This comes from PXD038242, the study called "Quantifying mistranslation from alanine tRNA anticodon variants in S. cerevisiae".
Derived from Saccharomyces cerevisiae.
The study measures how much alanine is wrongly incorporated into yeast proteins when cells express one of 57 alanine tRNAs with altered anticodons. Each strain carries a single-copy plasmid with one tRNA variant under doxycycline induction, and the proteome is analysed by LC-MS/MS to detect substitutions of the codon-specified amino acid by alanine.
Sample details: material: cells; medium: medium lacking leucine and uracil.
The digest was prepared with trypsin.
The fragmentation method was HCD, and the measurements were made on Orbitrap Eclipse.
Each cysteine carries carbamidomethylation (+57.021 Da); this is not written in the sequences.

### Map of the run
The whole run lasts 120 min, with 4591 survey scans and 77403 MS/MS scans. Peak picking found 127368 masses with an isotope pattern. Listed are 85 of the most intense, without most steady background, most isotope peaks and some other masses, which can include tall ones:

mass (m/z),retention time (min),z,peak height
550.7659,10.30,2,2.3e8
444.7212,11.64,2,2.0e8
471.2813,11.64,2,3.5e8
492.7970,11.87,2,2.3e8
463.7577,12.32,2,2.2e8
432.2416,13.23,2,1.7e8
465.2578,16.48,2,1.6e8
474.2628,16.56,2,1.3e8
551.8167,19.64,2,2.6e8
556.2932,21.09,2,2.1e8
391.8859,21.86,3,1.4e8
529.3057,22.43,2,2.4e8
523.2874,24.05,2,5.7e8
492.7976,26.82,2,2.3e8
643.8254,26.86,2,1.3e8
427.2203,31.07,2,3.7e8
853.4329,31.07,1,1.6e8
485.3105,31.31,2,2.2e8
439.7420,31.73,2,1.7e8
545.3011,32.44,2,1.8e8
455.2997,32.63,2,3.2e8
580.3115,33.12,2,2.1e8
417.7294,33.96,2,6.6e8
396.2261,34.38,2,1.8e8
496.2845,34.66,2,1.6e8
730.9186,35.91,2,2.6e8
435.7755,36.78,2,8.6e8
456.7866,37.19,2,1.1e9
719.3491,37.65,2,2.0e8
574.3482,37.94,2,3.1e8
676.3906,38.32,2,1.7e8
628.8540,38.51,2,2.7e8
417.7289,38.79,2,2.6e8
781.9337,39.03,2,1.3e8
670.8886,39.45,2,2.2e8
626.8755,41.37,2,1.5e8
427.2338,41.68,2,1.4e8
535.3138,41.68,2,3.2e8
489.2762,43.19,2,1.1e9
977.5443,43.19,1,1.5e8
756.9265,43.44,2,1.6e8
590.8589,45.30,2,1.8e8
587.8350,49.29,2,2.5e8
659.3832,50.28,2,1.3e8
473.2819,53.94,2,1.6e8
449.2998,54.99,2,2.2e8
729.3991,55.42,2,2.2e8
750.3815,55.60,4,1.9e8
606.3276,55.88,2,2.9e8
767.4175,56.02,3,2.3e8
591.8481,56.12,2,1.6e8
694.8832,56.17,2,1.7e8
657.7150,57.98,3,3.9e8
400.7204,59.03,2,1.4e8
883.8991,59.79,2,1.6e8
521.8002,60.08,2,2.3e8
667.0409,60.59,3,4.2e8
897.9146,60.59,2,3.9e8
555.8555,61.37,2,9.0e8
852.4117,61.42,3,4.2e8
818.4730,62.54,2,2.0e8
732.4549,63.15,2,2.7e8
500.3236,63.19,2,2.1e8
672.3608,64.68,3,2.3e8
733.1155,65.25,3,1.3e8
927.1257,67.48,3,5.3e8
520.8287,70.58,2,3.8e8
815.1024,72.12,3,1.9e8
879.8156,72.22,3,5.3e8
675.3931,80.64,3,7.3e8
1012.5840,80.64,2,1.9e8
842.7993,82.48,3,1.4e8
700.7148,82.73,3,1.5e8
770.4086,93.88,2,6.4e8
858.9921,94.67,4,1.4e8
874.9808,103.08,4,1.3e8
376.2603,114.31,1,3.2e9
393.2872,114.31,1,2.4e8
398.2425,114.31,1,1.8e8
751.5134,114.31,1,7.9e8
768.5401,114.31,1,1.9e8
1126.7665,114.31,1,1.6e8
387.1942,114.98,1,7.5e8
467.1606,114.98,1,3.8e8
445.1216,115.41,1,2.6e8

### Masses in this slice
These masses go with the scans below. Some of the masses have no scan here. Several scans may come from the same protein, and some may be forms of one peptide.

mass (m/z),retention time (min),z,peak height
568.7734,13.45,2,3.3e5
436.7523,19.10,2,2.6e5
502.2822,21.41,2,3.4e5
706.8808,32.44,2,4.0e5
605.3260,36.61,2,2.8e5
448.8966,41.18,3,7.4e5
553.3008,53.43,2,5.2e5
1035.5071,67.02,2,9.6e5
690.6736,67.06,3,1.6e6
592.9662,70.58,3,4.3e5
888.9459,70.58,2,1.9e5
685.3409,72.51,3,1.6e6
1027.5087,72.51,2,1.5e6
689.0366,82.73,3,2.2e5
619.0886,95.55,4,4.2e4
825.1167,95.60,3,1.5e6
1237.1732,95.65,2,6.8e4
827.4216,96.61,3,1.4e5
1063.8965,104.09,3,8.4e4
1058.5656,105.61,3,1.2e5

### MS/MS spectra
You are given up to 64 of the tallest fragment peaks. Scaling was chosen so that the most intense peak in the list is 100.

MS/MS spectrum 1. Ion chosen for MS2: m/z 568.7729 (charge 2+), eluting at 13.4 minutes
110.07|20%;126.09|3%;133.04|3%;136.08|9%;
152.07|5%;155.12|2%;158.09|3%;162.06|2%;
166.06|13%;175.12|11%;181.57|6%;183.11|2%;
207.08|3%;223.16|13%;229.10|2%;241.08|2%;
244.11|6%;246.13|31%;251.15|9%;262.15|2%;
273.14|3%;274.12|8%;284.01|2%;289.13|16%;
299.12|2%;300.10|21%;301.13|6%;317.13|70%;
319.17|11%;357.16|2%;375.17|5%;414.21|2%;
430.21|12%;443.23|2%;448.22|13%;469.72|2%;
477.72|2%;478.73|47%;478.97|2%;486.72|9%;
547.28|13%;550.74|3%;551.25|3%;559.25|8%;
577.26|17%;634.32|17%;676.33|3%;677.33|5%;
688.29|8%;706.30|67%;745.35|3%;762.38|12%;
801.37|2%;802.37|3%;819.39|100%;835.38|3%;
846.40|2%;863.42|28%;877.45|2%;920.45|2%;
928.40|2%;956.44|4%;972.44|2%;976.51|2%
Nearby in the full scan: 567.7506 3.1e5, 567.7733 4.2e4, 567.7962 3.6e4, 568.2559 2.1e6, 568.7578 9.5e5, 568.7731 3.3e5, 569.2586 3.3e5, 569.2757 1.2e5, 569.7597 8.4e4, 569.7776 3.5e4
Candidate: CLTQSPTSSR (confidence 99%)
Source protein: mRNA-capping enzyme subunit alpha (CEG1, Q01159)
Identified fragments: a2 = 246.13, y8 = 863.42, y6 = 634.32, y5 = 547.28, y7 = 762.38, y1 = 175.12, b2 = 274.12, b3 = 375.17, a1 = 133.04, y1-NH3 = 158.09, y7-NH3 = 745.35, y9 = 976.51, b3-H2O = 357.16, y8-NH3 = 846.40, y2 = 262.15

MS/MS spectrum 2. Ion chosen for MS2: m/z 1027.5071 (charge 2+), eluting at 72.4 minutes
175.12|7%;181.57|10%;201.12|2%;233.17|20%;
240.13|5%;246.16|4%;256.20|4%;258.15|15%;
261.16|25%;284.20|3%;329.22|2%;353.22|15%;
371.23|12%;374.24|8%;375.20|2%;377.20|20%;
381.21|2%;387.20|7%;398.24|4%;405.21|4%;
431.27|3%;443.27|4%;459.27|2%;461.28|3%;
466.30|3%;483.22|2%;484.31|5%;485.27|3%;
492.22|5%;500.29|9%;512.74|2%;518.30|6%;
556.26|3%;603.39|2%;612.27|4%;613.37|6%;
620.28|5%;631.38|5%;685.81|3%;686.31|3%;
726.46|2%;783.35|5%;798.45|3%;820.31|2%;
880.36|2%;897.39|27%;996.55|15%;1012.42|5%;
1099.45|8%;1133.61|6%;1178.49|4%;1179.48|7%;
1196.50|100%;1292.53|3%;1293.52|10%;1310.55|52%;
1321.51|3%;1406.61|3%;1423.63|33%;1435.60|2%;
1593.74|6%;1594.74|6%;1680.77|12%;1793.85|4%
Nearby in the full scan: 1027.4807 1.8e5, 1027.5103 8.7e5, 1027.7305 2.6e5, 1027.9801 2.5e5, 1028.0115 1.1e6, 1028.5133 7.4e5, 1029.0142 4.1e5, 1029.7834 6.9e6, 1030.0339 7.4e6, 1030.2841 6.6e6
Candidate: FLLSK[Acetyl]LNPSDNYQDMAR (confidence 99%)
Source protein: Protein transport protein SEC23 (SEC23, P15303)
Identified fragments: y10 = 1196.50, y11 = 1310.55, y12 = 1423.63, y7 = 897.39, b2 = 261.16, a2 = 233.17, y3 = 377.20, int SK[Acetyl] = 258.15, int LSK[Acetyl]-H2O = 353.22, int LSK[Acetyl] = 371.23, y14 = 1680.77, y11-NH3 = 1293.52, b3 = 374.24, y9 = 1099.45, y1 = 175.12, y10-NH3 = 1179.48, y13 M+1 = 1594.74, y13 = 1593.74, b5-H2O = 613.37, b5 = 631.38, y4 = 492.22, y6 = 783.35, y5 = 620.28, y8 = 1012.42, int LLSK[Acetyl] = 484.31, int SK[Acetyl]-H2O = 240.13, y2 = 246.16, int K[Acetyl]LN = 398.24, y10-H2O = 1178.49, b4-H2O = 443.27, y15 = 1793.85, int K[Acetyl]L-CO = 256.20, y11-H2O = 1292.53, int K[Acetyl]L = 284.20, y12-NH3 = 1406.61, b4 = 461.28, int SK[Acetyl]LN = 485.27, b6-H2O = 726.46, int LS = 201.12, a5 = 603.39, y7-NH3 = 880.36

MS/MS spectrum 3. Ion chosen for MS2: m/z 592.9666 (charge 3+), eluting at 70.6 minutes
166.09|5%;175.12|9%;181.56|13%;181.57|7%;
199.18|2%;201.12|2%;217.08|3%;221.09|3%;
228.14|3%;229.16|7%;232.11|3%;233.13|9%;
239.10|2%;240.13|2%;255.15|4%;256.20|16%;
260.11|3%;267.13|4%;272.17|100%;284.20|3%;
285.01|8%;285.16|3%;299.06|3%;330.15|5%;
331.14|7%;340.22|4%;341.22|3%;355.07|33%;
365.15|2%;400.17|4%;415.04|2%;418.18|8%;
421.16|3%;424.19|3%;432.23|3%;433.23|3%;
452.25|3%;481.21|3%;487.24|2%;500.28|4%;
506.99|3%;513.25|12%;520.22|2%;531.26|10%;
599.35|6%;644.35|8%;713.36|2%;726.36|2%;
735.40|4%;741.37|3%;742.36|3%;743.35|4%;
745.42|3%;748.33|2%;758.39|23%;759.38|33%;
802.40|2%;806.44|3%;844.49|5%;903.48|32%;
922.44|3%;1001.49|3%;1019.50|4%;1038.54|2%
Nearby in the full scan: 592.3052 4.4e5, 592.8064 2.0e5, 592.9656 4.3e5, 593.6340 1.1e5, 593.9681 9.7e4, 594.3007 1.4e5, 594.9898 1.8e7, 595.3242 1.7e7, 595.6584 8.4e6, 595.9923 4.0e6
Candidate: CK[Acetyl]SILNPYCVIDPR (confidence 95%)
Source protein: Protein transport protein SEC23 (SEC23, P15303)
Identified fragments: y2 = 272.17, y6 = 759.38, b6 = 758.39, b4-H2O = 513.25, b4 = 531.26, y1 = 175.12, b3 = 418.18, b5 = 644.35, b2 = 331.14, y5 = 599.35, y4 = 500.28, y2-NH3 = 255.15, b3-H2O = 400.17, y8 = 1019.50, int PYC = 421.16, y6-NH3 = 742.36, b6-NH3 = 741.37, int LN = 228.14, y7 = 922.44, int CV = 260.11, int CV-CO = 232.11, int ILN = 341.22, int SI = 201.12, int PYCVID = 748.33, int PYCV = 520.22

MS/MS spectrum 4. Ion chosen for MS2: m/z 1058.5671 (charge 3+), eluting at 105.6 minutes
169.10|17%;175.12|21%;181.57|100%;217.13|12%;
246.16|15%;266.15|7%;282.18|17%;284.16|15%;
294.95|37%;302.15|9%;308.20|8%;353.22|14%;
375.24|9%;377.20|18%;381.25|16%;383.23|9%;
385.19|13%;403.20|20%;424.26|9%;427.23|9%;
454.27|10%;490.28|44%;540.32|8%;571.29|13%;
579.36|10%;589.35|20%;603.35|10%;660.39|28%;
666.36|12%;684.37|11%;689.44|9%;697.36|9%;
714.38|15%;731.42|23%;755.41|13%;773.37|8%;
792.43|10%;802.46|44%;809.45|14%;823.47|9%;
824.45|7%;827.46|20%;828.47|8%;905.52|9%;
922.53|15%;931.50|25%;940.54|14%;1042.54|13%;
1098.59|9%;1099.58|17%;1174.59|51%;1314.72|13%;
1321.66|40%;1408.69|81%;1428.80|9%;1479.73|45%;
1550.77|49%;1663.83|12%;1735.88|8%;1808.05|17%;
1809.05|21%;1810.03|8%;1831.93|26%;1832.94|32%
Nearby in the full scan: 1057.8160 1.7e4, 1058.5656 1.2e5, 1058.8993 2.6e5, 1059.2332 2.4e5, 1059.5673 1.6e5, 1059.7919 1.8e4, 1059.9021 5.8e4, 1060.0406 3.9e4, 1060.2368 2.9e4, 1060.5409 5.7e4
Candidate: VTTVANQLLPFGTPAIAASFDQEAAAVLMAR (confidence 99%)
Source protein: Protein transport protein SEC23 (SEC23, P15303)
Identified fragments: y13 = 1408.69, y11 = 1174.59, y15 = 1550.77, y14 = 1479.73, y4 = 490.28, y8 = 802.46, y12 = 1321.66, y18 M+1 = 1832.94, y6 = 660.39, y18 = 1831.93, y9 = 931.50, y7 = 731.42, y1 = 175.12, b8 = 827.46, int PFGT = 403.20, y5 = 589.35, y3 = 377.20, int PA = 169.10, int PAI = 282.18, b3-H2O = 284.16, b7 = 714.38, b9-H2O = 922.53, y2 = 246.16, b9 = 940.54, b8-H2O = 809.45, int PAIA = 353.22, y10-NH3 = 1042.54, int PFGTPA = 571.29, b5-H2O = 454.27, b7-NH3 = 697.36, int ANQL = 427.23, int PAIAA = 424.26, b4-H2O = 383.23, int PFG = 302.15

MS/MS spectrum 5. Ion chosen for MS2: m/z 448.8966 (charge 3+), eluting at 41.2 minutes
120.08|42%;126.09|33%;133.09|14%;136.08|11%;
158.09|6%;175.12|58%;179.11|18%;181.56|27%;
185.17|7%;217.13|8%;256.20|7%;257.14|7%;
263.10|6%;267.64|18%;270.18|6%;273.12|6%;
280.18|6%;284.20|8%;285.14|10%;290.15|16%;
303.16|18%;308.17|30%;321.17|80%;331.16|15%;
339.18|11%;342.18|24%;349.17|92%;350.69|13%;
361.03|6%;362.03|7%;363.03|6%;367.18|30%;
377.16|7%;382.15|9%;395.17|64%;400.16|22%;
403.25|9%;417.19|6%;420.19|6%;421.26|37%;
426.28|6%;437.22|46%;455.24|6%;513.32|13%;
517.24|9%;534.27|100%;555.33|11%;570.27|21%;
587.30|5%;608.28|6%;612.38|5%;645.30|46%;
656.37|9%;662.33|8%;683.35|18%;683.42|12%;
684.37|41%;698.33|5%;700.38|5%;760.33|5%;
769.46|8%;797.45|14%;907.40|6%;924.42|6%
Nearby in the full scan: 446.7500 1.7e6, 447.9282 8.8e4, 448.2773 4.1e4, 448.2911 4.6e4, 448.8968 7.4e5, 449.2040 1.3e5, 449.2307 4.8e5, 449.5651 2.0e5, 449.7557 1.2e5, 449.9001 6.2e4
Candidate: LK[Acetyl]HFDQPFDR (confidence 80%) or [Acetyl]-LKHFDQPFDR (confidence 20%)
The peaks do not settle the modification site.
Source protein: mRNA-capping enzyme subunit alpha (CEG1, Q01159)
Identified fragments, assuming the first: y4 = 534.27, y1 = 175.12, y3 = 437.22, y5-NH3 = 645.30, immonium F = 120.08, b3 = 421.26, immonium K(ac)-NH3 = 126.09, b5^2+ = 342.18, int HFD = 400.16, int K[Acetyl]HFD = 570.27, y4^2+ = 267.64, b5 = 683.35, y2 = 290.15, b3-H2O = 403.25, y4-NH3 = 517.24, b2 = 284.20, y5 = 662.33, a2 = 256.20, y7-NH3 = 907.40, y7 = 924.42, y2-NH3 = 273.12, y1-NH3 = 158.09, y3-NH3 = 420.19, int K[Acetyl]HF = 455.24, y6-NH3 = 760.33

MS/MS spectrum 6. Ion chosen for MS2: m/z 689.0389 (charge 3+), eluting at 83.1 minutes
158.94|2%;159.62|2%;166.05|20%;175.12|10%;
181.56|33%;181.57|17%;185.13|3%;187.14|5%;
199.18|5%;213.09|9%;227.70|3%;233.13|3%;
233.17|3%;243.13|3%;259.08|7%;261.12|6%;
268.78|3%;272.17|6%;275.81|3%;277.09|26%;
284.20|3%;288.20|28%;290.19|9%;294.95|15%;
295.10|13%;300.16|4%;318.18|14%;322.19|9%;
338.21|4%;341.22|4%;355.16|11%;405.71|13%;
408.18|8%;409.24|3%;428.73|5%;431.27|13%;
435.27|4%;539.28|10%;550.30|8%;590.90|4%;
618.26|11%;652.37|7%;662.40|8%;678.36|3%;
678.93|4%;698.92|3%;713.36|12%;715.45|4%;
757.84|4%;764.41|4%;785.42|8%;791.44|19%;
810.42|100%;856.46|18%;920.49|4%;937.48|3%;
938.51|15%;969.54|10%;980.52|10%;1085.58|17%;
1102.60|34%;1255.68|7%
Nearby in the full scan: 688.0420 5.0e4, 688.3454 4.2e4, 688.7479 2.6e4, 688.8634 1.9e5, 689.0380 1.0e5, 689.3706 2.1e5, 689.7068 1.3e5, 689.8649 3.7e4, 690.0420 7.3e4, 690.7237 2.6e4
Candidate: LAHLGK[Acetyl]EFFK[Acetyl]PYFDLR (confidence 90%)
Source protein: mRNA-capping enzyme subunit alpha (CEG1, Q01159)
Identified fragments: y6 = 810.42, y2 = 288.20, b7 = 791.44, b9 = 1085.58, b8 = 938.51, int FK[Acetyl] = 318.18, y6^2+ = 405.71, y5 = 713.36, y1 = 175.12, y7 = 980.52, b3 = 322.19, int FK[Acetyl]-CO = 290.19, y4 = 550.30, b6 = 662.40, b10 = 1255.68, int PY = 261.12, int K[Acetyl]E = 300.16, b4 = 435.27, int LGK[Acetyl] = 341.22, b15-NH3^2+ = 937.48, int PY-CO = 233.13, b2 = 185.13

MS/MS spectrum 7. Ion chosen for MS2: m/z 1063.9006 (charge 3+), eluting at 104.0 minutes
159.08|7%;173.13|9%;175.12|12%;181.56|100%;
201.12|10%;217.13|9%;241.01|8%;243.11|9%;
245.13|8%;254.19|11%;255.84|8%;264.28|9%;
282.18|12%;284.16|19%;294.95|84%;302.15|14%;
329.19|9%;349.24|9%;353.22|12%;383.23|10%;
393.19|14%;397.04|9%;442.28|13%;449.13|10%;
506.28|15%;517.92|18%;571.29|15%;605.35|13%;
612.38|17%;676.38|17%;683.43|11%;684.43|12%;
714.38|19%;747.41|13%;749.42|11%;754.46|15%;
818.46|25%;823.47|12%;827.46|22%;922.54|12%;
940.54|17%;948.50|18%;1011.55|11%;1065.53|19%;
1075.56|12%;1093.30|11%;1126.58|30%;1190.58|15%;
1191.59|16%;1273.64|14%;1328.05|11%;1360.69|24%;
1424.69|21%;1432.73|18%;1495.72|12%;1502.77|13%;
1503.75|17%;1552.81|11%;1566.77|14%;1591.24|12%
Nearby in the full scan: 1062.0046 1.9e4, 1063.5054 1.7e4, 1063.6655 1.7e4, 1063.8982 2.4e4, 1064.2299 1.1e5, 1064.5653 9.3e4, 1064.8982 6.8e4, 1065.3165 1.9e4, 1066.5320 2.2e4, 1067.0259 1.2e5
Compared with scan 4, this peptide measures about 16.00 Da heavier. Shared peaks include scan 4's b7, b8, b9 and y1. Shifted by that mass: that scan's y3 to 393.19, y4 to 506.28, y5 to 605.35, y6 to 676.38, y7 to 747.41.
Candidate: VTTVANQLLPFGTPAIAASFDQEAAAVLM[Oxidation]AR (confidence 99%)
Source protein: Protein transport protein SEC23 (SEC23, P15303)
Identified fragments: y11-CH4SO = 1126.58, y8 = 818.46, y13-CH4SO = 1360.69, b8 = 827.46, y13 = 1424.69, b3-H2O = 284.16, b7 = 714.38, y6-CH4SO = 612.38, y6 = 676.38, b9 = 940.54, y11 M+1 = 1191.59, y11 = 1190.58, y8-CH4SO = 754.46, int PFGTPA = 571.29, y4 = 506.28, int PFG = 302.15, y3 = 393.19, y15 = 1566.77, y15-CH4SO = 1502.77, y4-CH4SO = 442.28, y5 = 605.35, y7 = 747.41, y14 = 1495.72, int PAIA = 353.22, int PAI = 282.18, b9-H2O = 922.54, y10 = 1075.56, y1 = 175.12, y7-CH4SO = 683.43, y10-CH4SO = 1011.55, b2 = 201.12, b4-H2O = 383.23, a2 = 173.13, y3-CH4SO = 329.19, y4-NH3^2+ = 245.13

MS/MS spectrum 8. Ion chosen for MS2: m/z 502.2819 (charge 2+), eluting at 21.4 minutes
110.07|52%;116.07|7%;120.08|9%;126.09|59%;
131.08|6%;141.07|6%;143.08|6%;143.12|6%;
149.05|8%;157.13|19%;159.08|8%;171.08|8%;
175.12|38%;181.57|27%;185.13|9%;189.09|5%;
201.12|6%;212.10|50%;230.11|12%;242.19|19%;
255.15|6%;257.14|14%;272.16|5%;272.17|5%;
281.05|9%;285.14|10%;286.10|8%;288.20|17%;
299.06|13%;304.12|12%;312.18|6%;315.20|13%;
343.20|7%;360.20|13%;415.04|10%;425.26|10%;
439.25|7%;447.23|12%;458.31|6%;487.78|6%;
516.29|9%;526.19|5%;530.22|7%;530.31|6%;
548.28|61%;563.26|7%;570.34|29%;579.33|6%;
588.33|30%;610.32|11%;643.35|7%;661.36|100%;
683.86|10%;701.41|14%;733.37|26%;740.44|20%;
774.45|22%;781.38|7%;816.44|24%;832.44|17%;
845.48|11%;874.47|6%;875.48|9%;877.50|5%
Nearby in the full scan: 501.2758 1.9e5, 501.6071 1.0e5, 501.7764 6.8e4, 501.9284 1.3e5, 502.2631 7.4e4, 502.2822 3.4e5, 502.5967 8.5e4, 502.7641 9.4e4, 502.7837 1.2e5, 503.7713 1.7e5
Candidate: ASAILTSNAR (confidence 99%)
Source protein: Magnesium transporter ALR1 (ALR1, Q08269)
Identified fragments: y6 = 661.36, y5 = 548.28, b3-H2O = 212.10, y1 = 175.12, y7 = 774.45, a4 = 315.20, y3 = 360.20, y4 = 447.23, b3 = 230.11, y8 = 845.48, b2 = 159.08, b4 = 343.20, y6-H2O = 643.35, a2 = 131.08, b2-H2O = 141.07, int SAI = 272.16

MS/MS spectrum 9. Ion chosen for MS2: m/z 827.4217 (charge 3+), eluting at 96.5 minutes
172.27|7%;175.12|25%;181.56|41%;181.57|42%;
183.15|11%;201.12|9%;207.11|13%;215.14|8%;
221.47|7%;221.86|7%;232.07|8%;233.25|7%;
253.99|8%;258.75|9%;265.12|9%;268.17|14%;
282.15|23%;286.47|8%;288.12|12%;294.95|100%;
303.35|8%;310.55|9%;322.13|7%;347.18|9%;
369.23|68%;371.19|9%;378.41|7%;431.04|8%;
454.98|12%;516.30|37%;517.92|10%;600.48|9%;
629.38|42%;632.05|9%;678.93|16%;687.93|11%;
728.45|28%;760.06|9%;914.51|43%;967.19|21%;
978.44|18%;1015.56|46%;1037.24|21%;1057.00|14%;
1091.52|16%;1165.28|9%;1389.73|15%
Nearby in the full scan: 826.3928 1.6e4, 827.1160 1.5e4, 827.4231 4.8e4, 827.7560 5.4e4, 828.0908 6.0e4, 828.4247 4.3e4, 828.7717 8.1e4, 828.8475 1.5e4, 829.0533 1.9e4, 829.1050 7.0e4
Candidate: AYTEK[Acetyl]DDLITCLTGEVIFPPR (confidence 90%)
Source protein: Phosphatidylglycerol/phosphatidylinositol transfer protein (NPC2, Q12408)
Identified fragments: y3 = 369.23, y9 = 1015.56, y8 = 914.51, y5 = 629.38, y4 = 516.30, y6 = 728.45, y1 = 175.12, b8 = 978.44, b9 = 1091.52, y12 = 1389.73, a2 = 207.11, int TGE = 288.12, int YT = 265.12, int IT = 215.14

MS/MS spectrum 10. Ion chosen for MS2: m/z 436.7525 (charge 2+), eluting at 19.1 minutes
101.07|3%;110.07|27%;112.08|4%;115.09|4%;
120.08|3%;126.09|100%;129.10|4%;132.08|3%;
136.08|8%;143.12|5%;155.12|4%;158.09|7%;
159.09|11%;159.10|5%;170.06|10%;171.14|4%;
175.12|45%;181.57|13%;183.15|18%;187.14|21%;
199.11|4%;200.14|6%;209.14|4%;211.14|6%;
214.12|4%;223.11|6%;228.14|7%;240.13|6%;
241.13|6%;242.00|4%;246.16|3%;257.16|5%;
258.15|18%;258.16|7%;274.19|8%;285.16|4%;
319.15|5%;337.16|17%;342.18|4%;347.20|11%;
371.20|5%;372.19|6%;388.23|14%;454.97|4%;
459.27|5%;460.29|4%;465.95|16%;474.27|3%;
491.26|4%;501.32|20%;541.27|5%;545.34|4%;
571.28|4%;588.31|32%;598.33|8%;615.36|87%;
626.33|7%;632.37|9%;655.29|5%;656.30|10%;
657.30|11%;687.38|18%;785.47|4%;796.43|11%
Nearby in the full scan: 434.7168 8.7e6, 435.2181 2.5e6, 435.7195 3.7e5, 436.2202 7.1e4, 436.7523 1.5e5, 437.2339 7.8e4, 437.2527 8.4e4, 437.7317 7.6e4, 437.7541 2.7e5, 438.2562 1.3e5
Candidate: SK[Acetyl]NINVR (confidence 98%)
Source protein: Magnesium transporter ALR1 (ALR1, Q08269)
Identified fragments: immonium K(ac)-NH3 = 126.09, y5 = 615.36, y1 = 175.12, y4 = 501.32, b2 = 258.15, y3 = 388.23, y2 = 274.19, y5-NH3 = 598.33, y1-NH3 = 158.09, b3 = 372.19, b2-H2O = 240.13, y2-NH3 = 257.16, y3-NH3 = 371.20, immonium K(ac) = 143.12, int NIN = 342.18, y6 = 785.47

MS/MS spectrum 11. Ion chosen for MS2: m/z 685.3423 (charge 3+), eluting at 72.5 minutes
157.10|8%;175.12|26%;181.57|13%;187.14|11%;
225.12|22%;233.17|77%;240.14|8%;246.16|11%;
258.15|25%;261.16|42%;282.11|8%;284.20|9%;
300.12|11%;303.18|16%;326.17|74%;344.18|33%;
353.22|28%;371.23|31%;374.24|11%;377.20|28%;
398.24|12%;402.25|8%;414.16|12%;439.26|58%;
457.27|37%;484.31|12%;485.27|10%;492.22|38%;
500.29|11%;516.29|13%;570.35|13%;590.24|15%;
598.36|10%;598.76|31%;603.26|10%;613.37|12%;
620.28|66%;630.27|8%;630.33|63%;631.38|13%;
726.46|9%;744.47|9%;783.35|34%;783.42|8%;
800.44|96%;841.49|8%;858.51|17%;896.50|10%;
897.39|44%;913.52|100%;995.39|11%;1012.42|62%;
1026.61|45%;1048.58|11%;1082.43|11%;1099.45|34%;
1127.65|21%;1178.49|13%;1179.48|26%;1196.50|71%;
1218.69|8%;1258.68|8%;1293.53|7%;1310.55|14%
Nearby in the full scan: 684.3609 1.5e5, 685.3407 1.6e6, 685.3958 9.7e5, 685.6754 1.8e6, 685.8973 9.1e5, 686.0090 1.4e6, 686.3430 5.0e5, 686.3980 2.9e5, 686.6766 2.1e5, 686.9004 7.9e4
Same neutral mass as scan 2, in a different charge state and at about the same time. Shared peaks include scan 2's y4, y5, y6, y7, y8, y9, y10 and y11.
Candidate: FLLSK[Acetyl]LNPSDNYQDMAR (confidence 99%)
Source protein: Protein transport protein SEC23 (SEC23, P15303)
Identified fragments: a2 = 233.17, y10 = 1196.50, y5 = 620.28, y8 = 1012.42, y7 = 897.39, b2 = 261.16, y4 = 492.22, y9 = 1099.45, y6 = 783.35, y10^2+ = 598.76, int LSK[Acetyl] = 371.23, int LSK[Acetyl]-H2O = 353.22, y3 = 377.20, y10-NH3 = 1179.48, y1 = 175.12, int SK[Acetyl] = 258.15, b7 = 858.51, y10-NH3^2+ = 590.24, y11 = 1310.55, b5 = 631.38, y10-H2O = 1178.49, int NPSD = 414.16, int K[Acetyl]LN = 398.24, b5-H2O = 613.37, int LLSK[Acetyl] = 484.31, y8-NH3 = 995.39, y9-NH3 = 1082.43, b3 = 374.24, int PSD = 300.12, y2 = 246.16, y5-NH3 = 603.26, int SK[Acetyl]LN = 485.27, int K[Acetyl]L = 284.20, b6 = 744.47, b6-H2O = 726.46, b7-NH3 = 841.49, int SK[Acetyl]-H2O = 240.14, int PSD-H2O = 282.11, y11-NH3 = 1293.53

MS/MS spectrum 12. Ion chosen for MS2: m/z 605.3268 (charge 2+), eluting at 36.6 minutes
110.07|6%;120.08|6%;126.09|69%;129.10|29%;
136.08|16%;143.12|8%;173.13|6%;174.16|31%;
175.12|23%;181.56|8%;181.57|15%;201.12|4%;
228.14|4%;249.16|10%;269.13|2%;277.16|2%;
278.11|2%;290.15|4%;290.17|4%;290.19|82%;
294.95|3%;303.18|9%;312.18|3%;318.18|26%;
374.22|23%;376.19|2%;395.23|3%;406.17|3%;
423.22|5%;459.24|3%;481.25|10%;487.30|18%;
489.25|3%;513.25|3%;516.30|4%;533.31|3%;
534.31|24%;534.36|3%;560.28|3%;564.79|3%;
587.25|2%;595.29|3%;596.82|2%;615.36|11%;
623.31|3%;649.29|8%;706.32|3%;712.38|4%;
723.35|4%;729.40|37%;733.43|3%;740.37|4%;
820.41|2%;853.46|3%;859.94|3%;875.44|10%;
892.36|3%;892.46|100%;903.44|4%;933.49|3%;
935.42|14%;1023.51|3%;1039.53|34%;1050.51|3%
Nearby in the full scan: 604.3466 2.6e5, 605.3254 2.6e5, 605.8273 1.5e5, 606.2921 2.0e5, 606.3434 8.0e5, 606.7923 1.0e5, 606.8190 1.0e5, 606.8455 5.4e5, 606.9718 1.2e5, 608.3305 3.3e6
Candidate: K[Acetyl]FYNQIAQR (confidence 99%)
Source protein: Protein transport protein SEC23 (SEC23, P15303)
Identified fragments: y7 = 892.46, a2 = 290.19, immonium K(ac)-NH3 = 126.09, y6 = 729.40, y8 = 1039.53, b2 = 318.18, y1 = 175.12, y3 = 374.22, y4 = 487.30, immonium Y = 136.08, y5 = 615.36, y7-NH3 = 875.44, b3 = 481.25, y2 = 303.18, a1 = 143.12, immonium F = 120.08, y6-NH3 = 712.38, b5 = 723.35, b4 = 595.29, b5-NH3 = 706.32, int YNQ = 406.17, parent-NH3^2+ = 596.82, int YN = 278.11

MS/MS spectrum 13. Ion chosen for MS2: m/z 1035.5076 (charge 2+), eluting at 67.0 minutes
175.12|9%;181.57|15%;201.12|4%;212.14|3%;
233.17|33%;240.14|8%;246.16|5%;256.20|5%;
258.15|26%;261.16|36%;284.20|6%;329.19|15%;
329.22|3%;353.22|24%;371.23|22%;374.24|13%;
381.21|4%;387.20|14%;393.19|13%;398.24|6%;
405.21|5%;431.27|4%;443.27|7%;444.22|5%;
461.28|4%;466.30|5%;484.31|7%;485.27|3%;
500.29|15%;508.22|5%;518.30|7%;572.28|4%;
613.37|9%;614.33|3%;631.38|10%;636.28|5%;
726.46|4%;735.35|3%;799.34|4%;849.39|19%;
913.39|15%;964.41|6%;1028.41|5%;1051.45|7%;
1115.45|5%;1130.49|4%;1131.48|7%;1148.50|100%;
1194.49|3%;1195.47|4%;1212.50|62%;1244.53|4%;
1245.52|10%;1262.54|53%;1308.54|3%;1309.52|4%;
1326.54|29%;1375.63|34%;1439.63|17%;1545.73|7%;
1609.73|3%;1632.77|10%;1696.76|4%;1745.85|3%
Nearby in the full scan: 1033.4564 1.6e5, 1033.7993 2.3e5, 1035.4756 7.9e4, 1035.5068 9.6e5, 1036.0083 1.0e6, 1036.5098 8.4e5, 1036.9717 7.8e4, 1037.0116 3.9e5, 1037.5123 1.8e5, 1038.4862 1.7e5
Relative to scan 11, the neutral mass is about 16.00 Da heavier. Shared peaks include scan 11's b2, b3, b5, y1 and y2. Shifted by that mass: scan 11's y3 to 393.19, y4 to 508.22, y5 to 636.28, y6 to 799.34, y7 to 913.39.
Candidate: FLLSK[Acetyl]LNPSDNYQDM[Oxidation]AR (confidence 99%)
Source protein: Protein transport protein SEC23 (SEC23, P15303)
Identified fragments: y10-CH4SO = 1148.50, y10 = 1212.50, y11-CH4SO = 1262.54, b2 = 261.16, y12-CH4SO = 1375.63, a2 = 233.17, y11 = 1326.54, int SK[Acetyl] = 258.15, int LSK[Acetyl]-H2O = 353.22, int LSK[Acetyl] = 371.23, y7-CH4SO = 849.39, y12 = 1439.63, y7 = 913.39, y3-CH4SO = 329.19, y3 = 393.19, b3 = 374.24, b5 = 631.38, y14-CH4SO = 1632.77, y1 = 175.12, b5-H2O = 613.37, int SK[Acetyl]-H2O = 240.14, y9-CH4SO = 1051.45, int LLSK[Acetyl] = 484.31, y13-CH4SO = 1545.73, b4-H2O = 443.27, int K[Acetyl]LN = 398.24, int K[Acetyl]L = 284.20, y8-CH4SO = 964.41, y4 = 508.22, int K[Acetyl]L-CO = 256.20, y9 = 1115.45, y8 = 1028.41, y2 = 246.16, y4-CH4SO = 444.22, y5 = 636.28, y14 = 1696.76, y10-NH3 = 1195.47, y6 = 799.34, y5-CH4SO = 572.28, int LS = 201.12, b4 = 461.28, y11-NH3 = 1309.52, b6-H2O = 726.46, y10-H2O = 1194.49, y11-H2O = 1308.54, y6-CH4SO = 735.35, y13 = 1609.73, y15-CH4SO = 1745.85, int SK[Acetyl]LN = 485.27

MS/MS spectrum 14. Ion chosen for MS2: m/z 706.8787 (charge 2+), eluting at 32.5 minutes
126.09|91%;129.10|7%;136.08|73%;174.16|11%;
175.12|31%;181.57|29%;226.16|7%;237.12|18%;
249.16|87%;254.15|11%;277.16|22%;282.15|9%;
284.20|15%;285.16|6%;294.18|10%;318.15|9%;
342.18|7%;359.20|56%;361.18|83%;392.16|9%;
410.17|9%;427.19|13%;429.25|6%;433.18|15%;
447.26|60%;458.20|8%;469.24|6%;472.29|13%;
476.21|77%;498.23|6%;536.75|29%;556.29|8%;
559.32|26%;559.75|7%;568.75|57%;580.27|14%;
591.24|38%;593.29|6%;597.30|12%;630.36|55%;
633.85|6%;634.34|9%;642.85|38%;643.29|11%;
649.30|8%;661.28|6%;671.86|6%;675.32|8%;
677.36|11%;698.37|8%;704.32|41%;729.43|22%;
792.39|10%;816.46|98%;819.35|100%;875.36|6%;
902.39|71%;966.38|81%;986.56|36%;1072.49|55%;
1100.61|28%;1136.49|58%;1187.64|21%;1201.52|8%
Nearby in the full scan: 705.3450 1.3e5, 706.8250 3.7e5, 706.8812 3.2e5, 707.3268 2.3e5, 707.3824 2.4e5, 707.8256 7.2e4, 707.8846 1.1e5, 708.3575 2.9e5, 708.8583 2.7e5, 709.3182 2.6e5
Candidate: AGPSNK[Acetyl]SVASLPSR (confidence 99%)
Source protein: Magnesium transporter ALR1 (ALR1, Q08269)
Identified fragments: y8 = 816.46, immonium K(ac)-NH3 = 126.09, y3 = 359.20, y6 = 630.36, y12^2+ = 642.85, y9 = 986.56, y1 = 175.12, y10 = 1100.61, y5 = 559.32, y7 = 729.43, y11 = 1187.64, b6-NH3 = 580.27, y4 = 472.29, b5 = 427.19, b6 = 597.30, y12-NH3^2+ = 634.34, b5-NH3 = 410.17, parent-NH3^2+ = 698.37, y3-NH3 = 342.18, y12-H2O^2+ = 633.85, int PSNK[Acetyl] = 469.24

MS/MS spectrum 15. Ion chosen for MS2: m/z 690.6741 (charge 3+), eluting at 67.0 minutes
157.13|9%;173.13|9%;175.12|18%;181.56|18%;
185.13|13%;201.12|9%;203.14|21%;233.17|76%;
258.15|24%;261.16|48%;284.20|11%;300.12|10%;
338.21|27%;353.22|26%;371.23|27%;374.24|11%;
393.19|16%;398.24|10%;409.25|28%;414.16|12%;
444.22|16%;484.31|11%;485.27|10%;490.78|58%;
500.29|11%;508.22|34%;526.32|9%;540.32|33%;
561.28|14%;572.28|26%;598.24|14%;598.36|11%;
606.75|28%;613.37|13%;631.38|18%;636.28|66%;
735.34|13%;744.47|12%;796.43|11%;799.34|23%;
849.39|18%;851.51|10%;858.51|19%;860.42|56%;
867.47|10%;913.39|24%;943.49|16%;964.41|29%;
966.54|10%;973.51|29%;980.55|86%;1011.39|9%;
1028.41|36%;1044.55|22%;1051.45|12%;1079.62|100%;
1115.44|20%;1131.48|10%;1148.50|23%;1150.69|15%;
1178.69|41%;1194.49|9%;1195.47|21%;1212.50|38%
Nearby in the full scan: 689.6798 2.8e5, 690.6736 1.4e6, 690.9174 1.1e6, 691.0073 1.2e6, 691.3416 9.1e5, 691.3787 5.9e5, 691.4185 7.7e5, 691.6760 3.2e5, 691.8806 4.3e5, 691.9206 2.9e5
Same neutral mass as scan 13, at another charge and at about the same time. Recurring here: that scan's y3, y4, y5, y6, y7, y8, y9 and y10.
Candidate: FLLSK[Acetyl]LNPSDNYQDM[Oxidation]AR (confidence 99%)
Source protein: Protein transport protein SEC23 (SEC23, P15303)
Identified fragments: a2 = 233.17, y5 = 636.28, b2 = 261.16, y10 = 1212.50, y8 = 1028.41, y4 = 508.22, y8-CH4SO = 964.41, y10^2+ = 606.75, int LSK[Acetyl] = 371.23, y5-CH4SO = 572.28, int LSK[Acetyl]-H2O = 353.22, y7 = 913.39, y10-CH4SO = 1148.50, y6 = 799.34, y10-NH3 = 1195.47, y9 = 1115.44, b7 = 858.51, y1 = 175.12, b5 = 631.38, y7-CH4SO = 849.39, y4-CH4SO = 444.22, y3 = 393.19, y10-NH3^2+ = 598.24, y6-CH4SO = 735.34, b5-H2O = 613.37, y9-CH4SO = 1051.45, b6 = 744.47, int NPSD = 414.16, int LLSK[Acetyl] = 484.31, b3 = 374.24, int PSD = 300.12, int SK[Acetyl]LN = 485.27, int K[Acetyl]LN = 398.24, y10-H2O = 1194.49, y8-NH3 = 1011.39

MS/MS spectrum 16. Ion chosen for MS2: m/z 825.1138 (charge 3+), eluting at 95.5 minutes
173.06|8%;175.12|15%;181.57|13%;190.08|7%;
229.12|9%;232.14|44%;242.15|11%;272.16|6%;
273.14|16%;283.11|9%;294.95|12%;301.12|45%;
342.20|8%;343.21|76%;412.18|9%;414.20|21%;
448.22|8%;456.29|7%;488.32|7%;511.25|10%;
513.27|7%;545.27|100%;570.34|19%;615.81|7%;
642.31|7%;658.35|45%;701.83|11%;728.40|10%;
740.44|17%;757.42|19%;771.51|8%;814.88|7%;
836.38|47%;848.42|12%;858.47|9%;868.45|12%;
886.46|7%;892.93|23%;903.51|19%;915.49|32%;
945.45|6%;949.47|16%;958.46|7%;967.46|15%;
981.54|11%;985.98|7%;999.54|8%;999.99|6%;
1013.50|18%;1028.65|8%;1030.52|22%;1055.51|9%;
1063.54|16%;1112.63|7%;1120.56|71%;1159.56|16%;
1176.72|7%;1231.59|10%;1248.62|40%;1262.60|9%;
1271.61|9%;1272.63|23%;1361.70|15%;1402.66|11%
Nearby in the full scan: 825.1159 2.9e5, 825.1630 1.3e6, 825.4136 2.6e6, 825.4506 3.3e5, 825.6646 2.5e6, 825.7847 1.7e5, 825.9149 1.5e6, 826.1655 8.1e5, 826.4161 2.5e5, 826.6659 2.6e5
Candidate: ATGSALNIASLLLQGCYK[Acetyl]NIPAR (confidence 99%)
Source protein: Protein transport protein SEC23 (SEC23, P15303)
Identified fragments: y3 = 343.21, y9 = 1120.56, y10 = 1248.62, y7 = 903.51, y5 = 570.34, y6 = 740.44, y8 = 1063.54, y11 = 1361.70, y1 = 175.12, b10-H2O = 868.45, b11-H2O = 981.54, b8 = 728.40, y10-NH3 = 1231.59, a10 = 858.47, b11 = 999.54, int YK[Acetyl]N = 448.22, y4 = 456.29, b12 = 1112.63, b10 = 886.46, int SAL = 272.16

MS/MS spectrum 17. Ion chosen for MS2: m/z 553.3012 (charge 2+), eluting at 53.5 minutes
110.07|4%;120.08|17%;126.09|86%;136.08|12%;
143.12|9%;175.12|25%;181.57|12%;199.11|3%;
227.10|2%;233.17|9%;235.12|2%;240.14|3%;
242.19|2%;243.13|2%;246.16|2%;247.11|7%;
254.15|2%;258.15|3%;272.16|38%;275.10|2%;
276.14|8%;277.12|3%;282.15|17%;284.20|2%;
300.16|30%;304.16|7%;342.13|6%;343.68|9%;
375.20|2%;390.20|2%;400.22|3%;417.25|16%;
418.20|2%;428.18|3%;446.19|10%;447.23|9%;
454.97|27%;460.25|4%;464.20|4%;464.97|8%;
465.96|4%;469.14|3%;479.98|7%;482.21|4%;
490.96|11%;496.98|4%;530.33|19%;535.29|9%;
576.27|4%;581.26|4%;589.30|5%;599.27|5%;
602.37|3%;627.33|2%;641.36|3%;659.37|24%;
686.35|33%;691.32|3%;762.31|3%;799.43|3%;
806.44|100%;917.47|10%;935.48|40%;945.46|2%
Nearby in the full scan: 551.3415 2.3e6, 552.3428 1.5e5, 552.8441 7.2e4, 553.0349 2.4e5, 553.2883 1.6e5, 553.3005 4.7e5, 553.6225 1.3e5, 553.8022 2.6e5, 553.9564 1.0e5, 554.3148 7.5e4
Candidate: K[Acetyl]EFEILER (confidence 99%)
Source protein: mRNA-capping enzyme subunit alpha (CEG1, Q01159)
Identified fragments: y6 = 806.44, immonium K(ac)-NH3 = 126.09, y7 = 935.48, a2 = 272.16, b2 = 300.16, y1 = 175.12, y5 = 659.37, y4 = 530.33, b2-H2O = 282.15, immonium F = 120.08, y3 = 417.25, y7-H2O = 917.47, b3 = 447.23, a1 = 143.12, y2 = 304.16, b4 = 576.27, int EF = 277.12, y5-H2O = 641.36, y3-NH3 = 400.22, int EI = 243.13, int FEI = 390.20

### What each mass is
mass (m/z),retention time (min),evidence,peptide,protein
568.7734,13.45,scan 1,CLTQSPTSSR,CEG1
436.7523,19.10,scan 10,SK[Acetyl]NINVR,ALR1
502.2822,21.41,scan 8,ASAILTSNAR,ALR1
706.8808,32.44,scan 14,AGPSNK[Acetyl]SVASLPSR,ALR1
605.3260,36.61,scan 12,K[Acetyl]FYNQIAQR,SEC23
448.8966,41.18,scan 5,LK[Acetyl]HFDQPFDR (site uncertain),CEG1
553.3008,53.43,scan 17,K[Acetyl]EFEILER,CEG1
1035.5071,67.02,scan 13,FLLSK[Acetyl]LNPSDNYQDM[Oxidation]AR,SEC23
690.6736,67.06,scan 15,FLLSK[Acetyl]LNPSDNYQDM[Oxidation]AR,SEC23
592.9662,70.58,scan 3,CK[Acetyl]SILNPYCVIDPR,SEC23
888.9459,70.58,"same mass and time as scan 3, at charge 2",CK[Acetyl]SILNPYCVIDPR,SEC23
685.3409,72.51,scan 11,FLLSK[Acetyl]LNPSDNYQDMAR,SEC23
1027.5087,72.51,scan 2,FLLSK[Acetyl]LNPSDNYQDMAR,SEC23
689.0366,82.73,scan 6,LAHLGK[Acetyl]EFFK[Acetyl]PYFDLR,CEG1
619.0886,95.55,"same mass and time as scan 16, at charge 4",ATGSALNIASLLLQGCYK[Acetyl]NIPAR,SEC23
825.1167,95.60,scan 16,ATGSALNIASLLLQGCYK[Acetyl]NIPAR,SEC23
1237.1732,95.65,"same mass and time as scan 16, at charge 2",ATGSALNIASLLLQGCYK[Acetyl]NIPAR,SEC23
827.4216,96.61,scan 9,AYTEK[Acetyl]DDLITCLTGEVIFPPR,NPC2
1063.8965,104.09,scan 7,VTTVANQLLPFGTPAIAASFDQEAAAVLM[Oxidation]AR,SEC23
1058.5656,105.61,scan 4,VTTVANQLLPFGTPAIAASFDQEAAAVLMAR,SEC23

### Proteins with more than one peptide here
- Scans 1, 5, 6 and 17: 4 peptides of mRNA-capping enzyme subunit alpha (CEG1, Q01159). These scans cover residues 160-185 and 305-322 of its 459 residues.
- Scans 2, 3, 4, 7, 11, 12, 13, 15 and 16: 5 peptides of Protein transport protein SEC23 (SEC23, P15303). These scans cover residues 61-74, 261-283, 327-335, 504-534 and 723-739 of its 768 residues.
- Scans 8, 10 and 14: 3 peptides of Magnesium transporter ALR1 (ALR1, Q08269). These scans cover residues 112-121 and 834-854 of its 859 residues.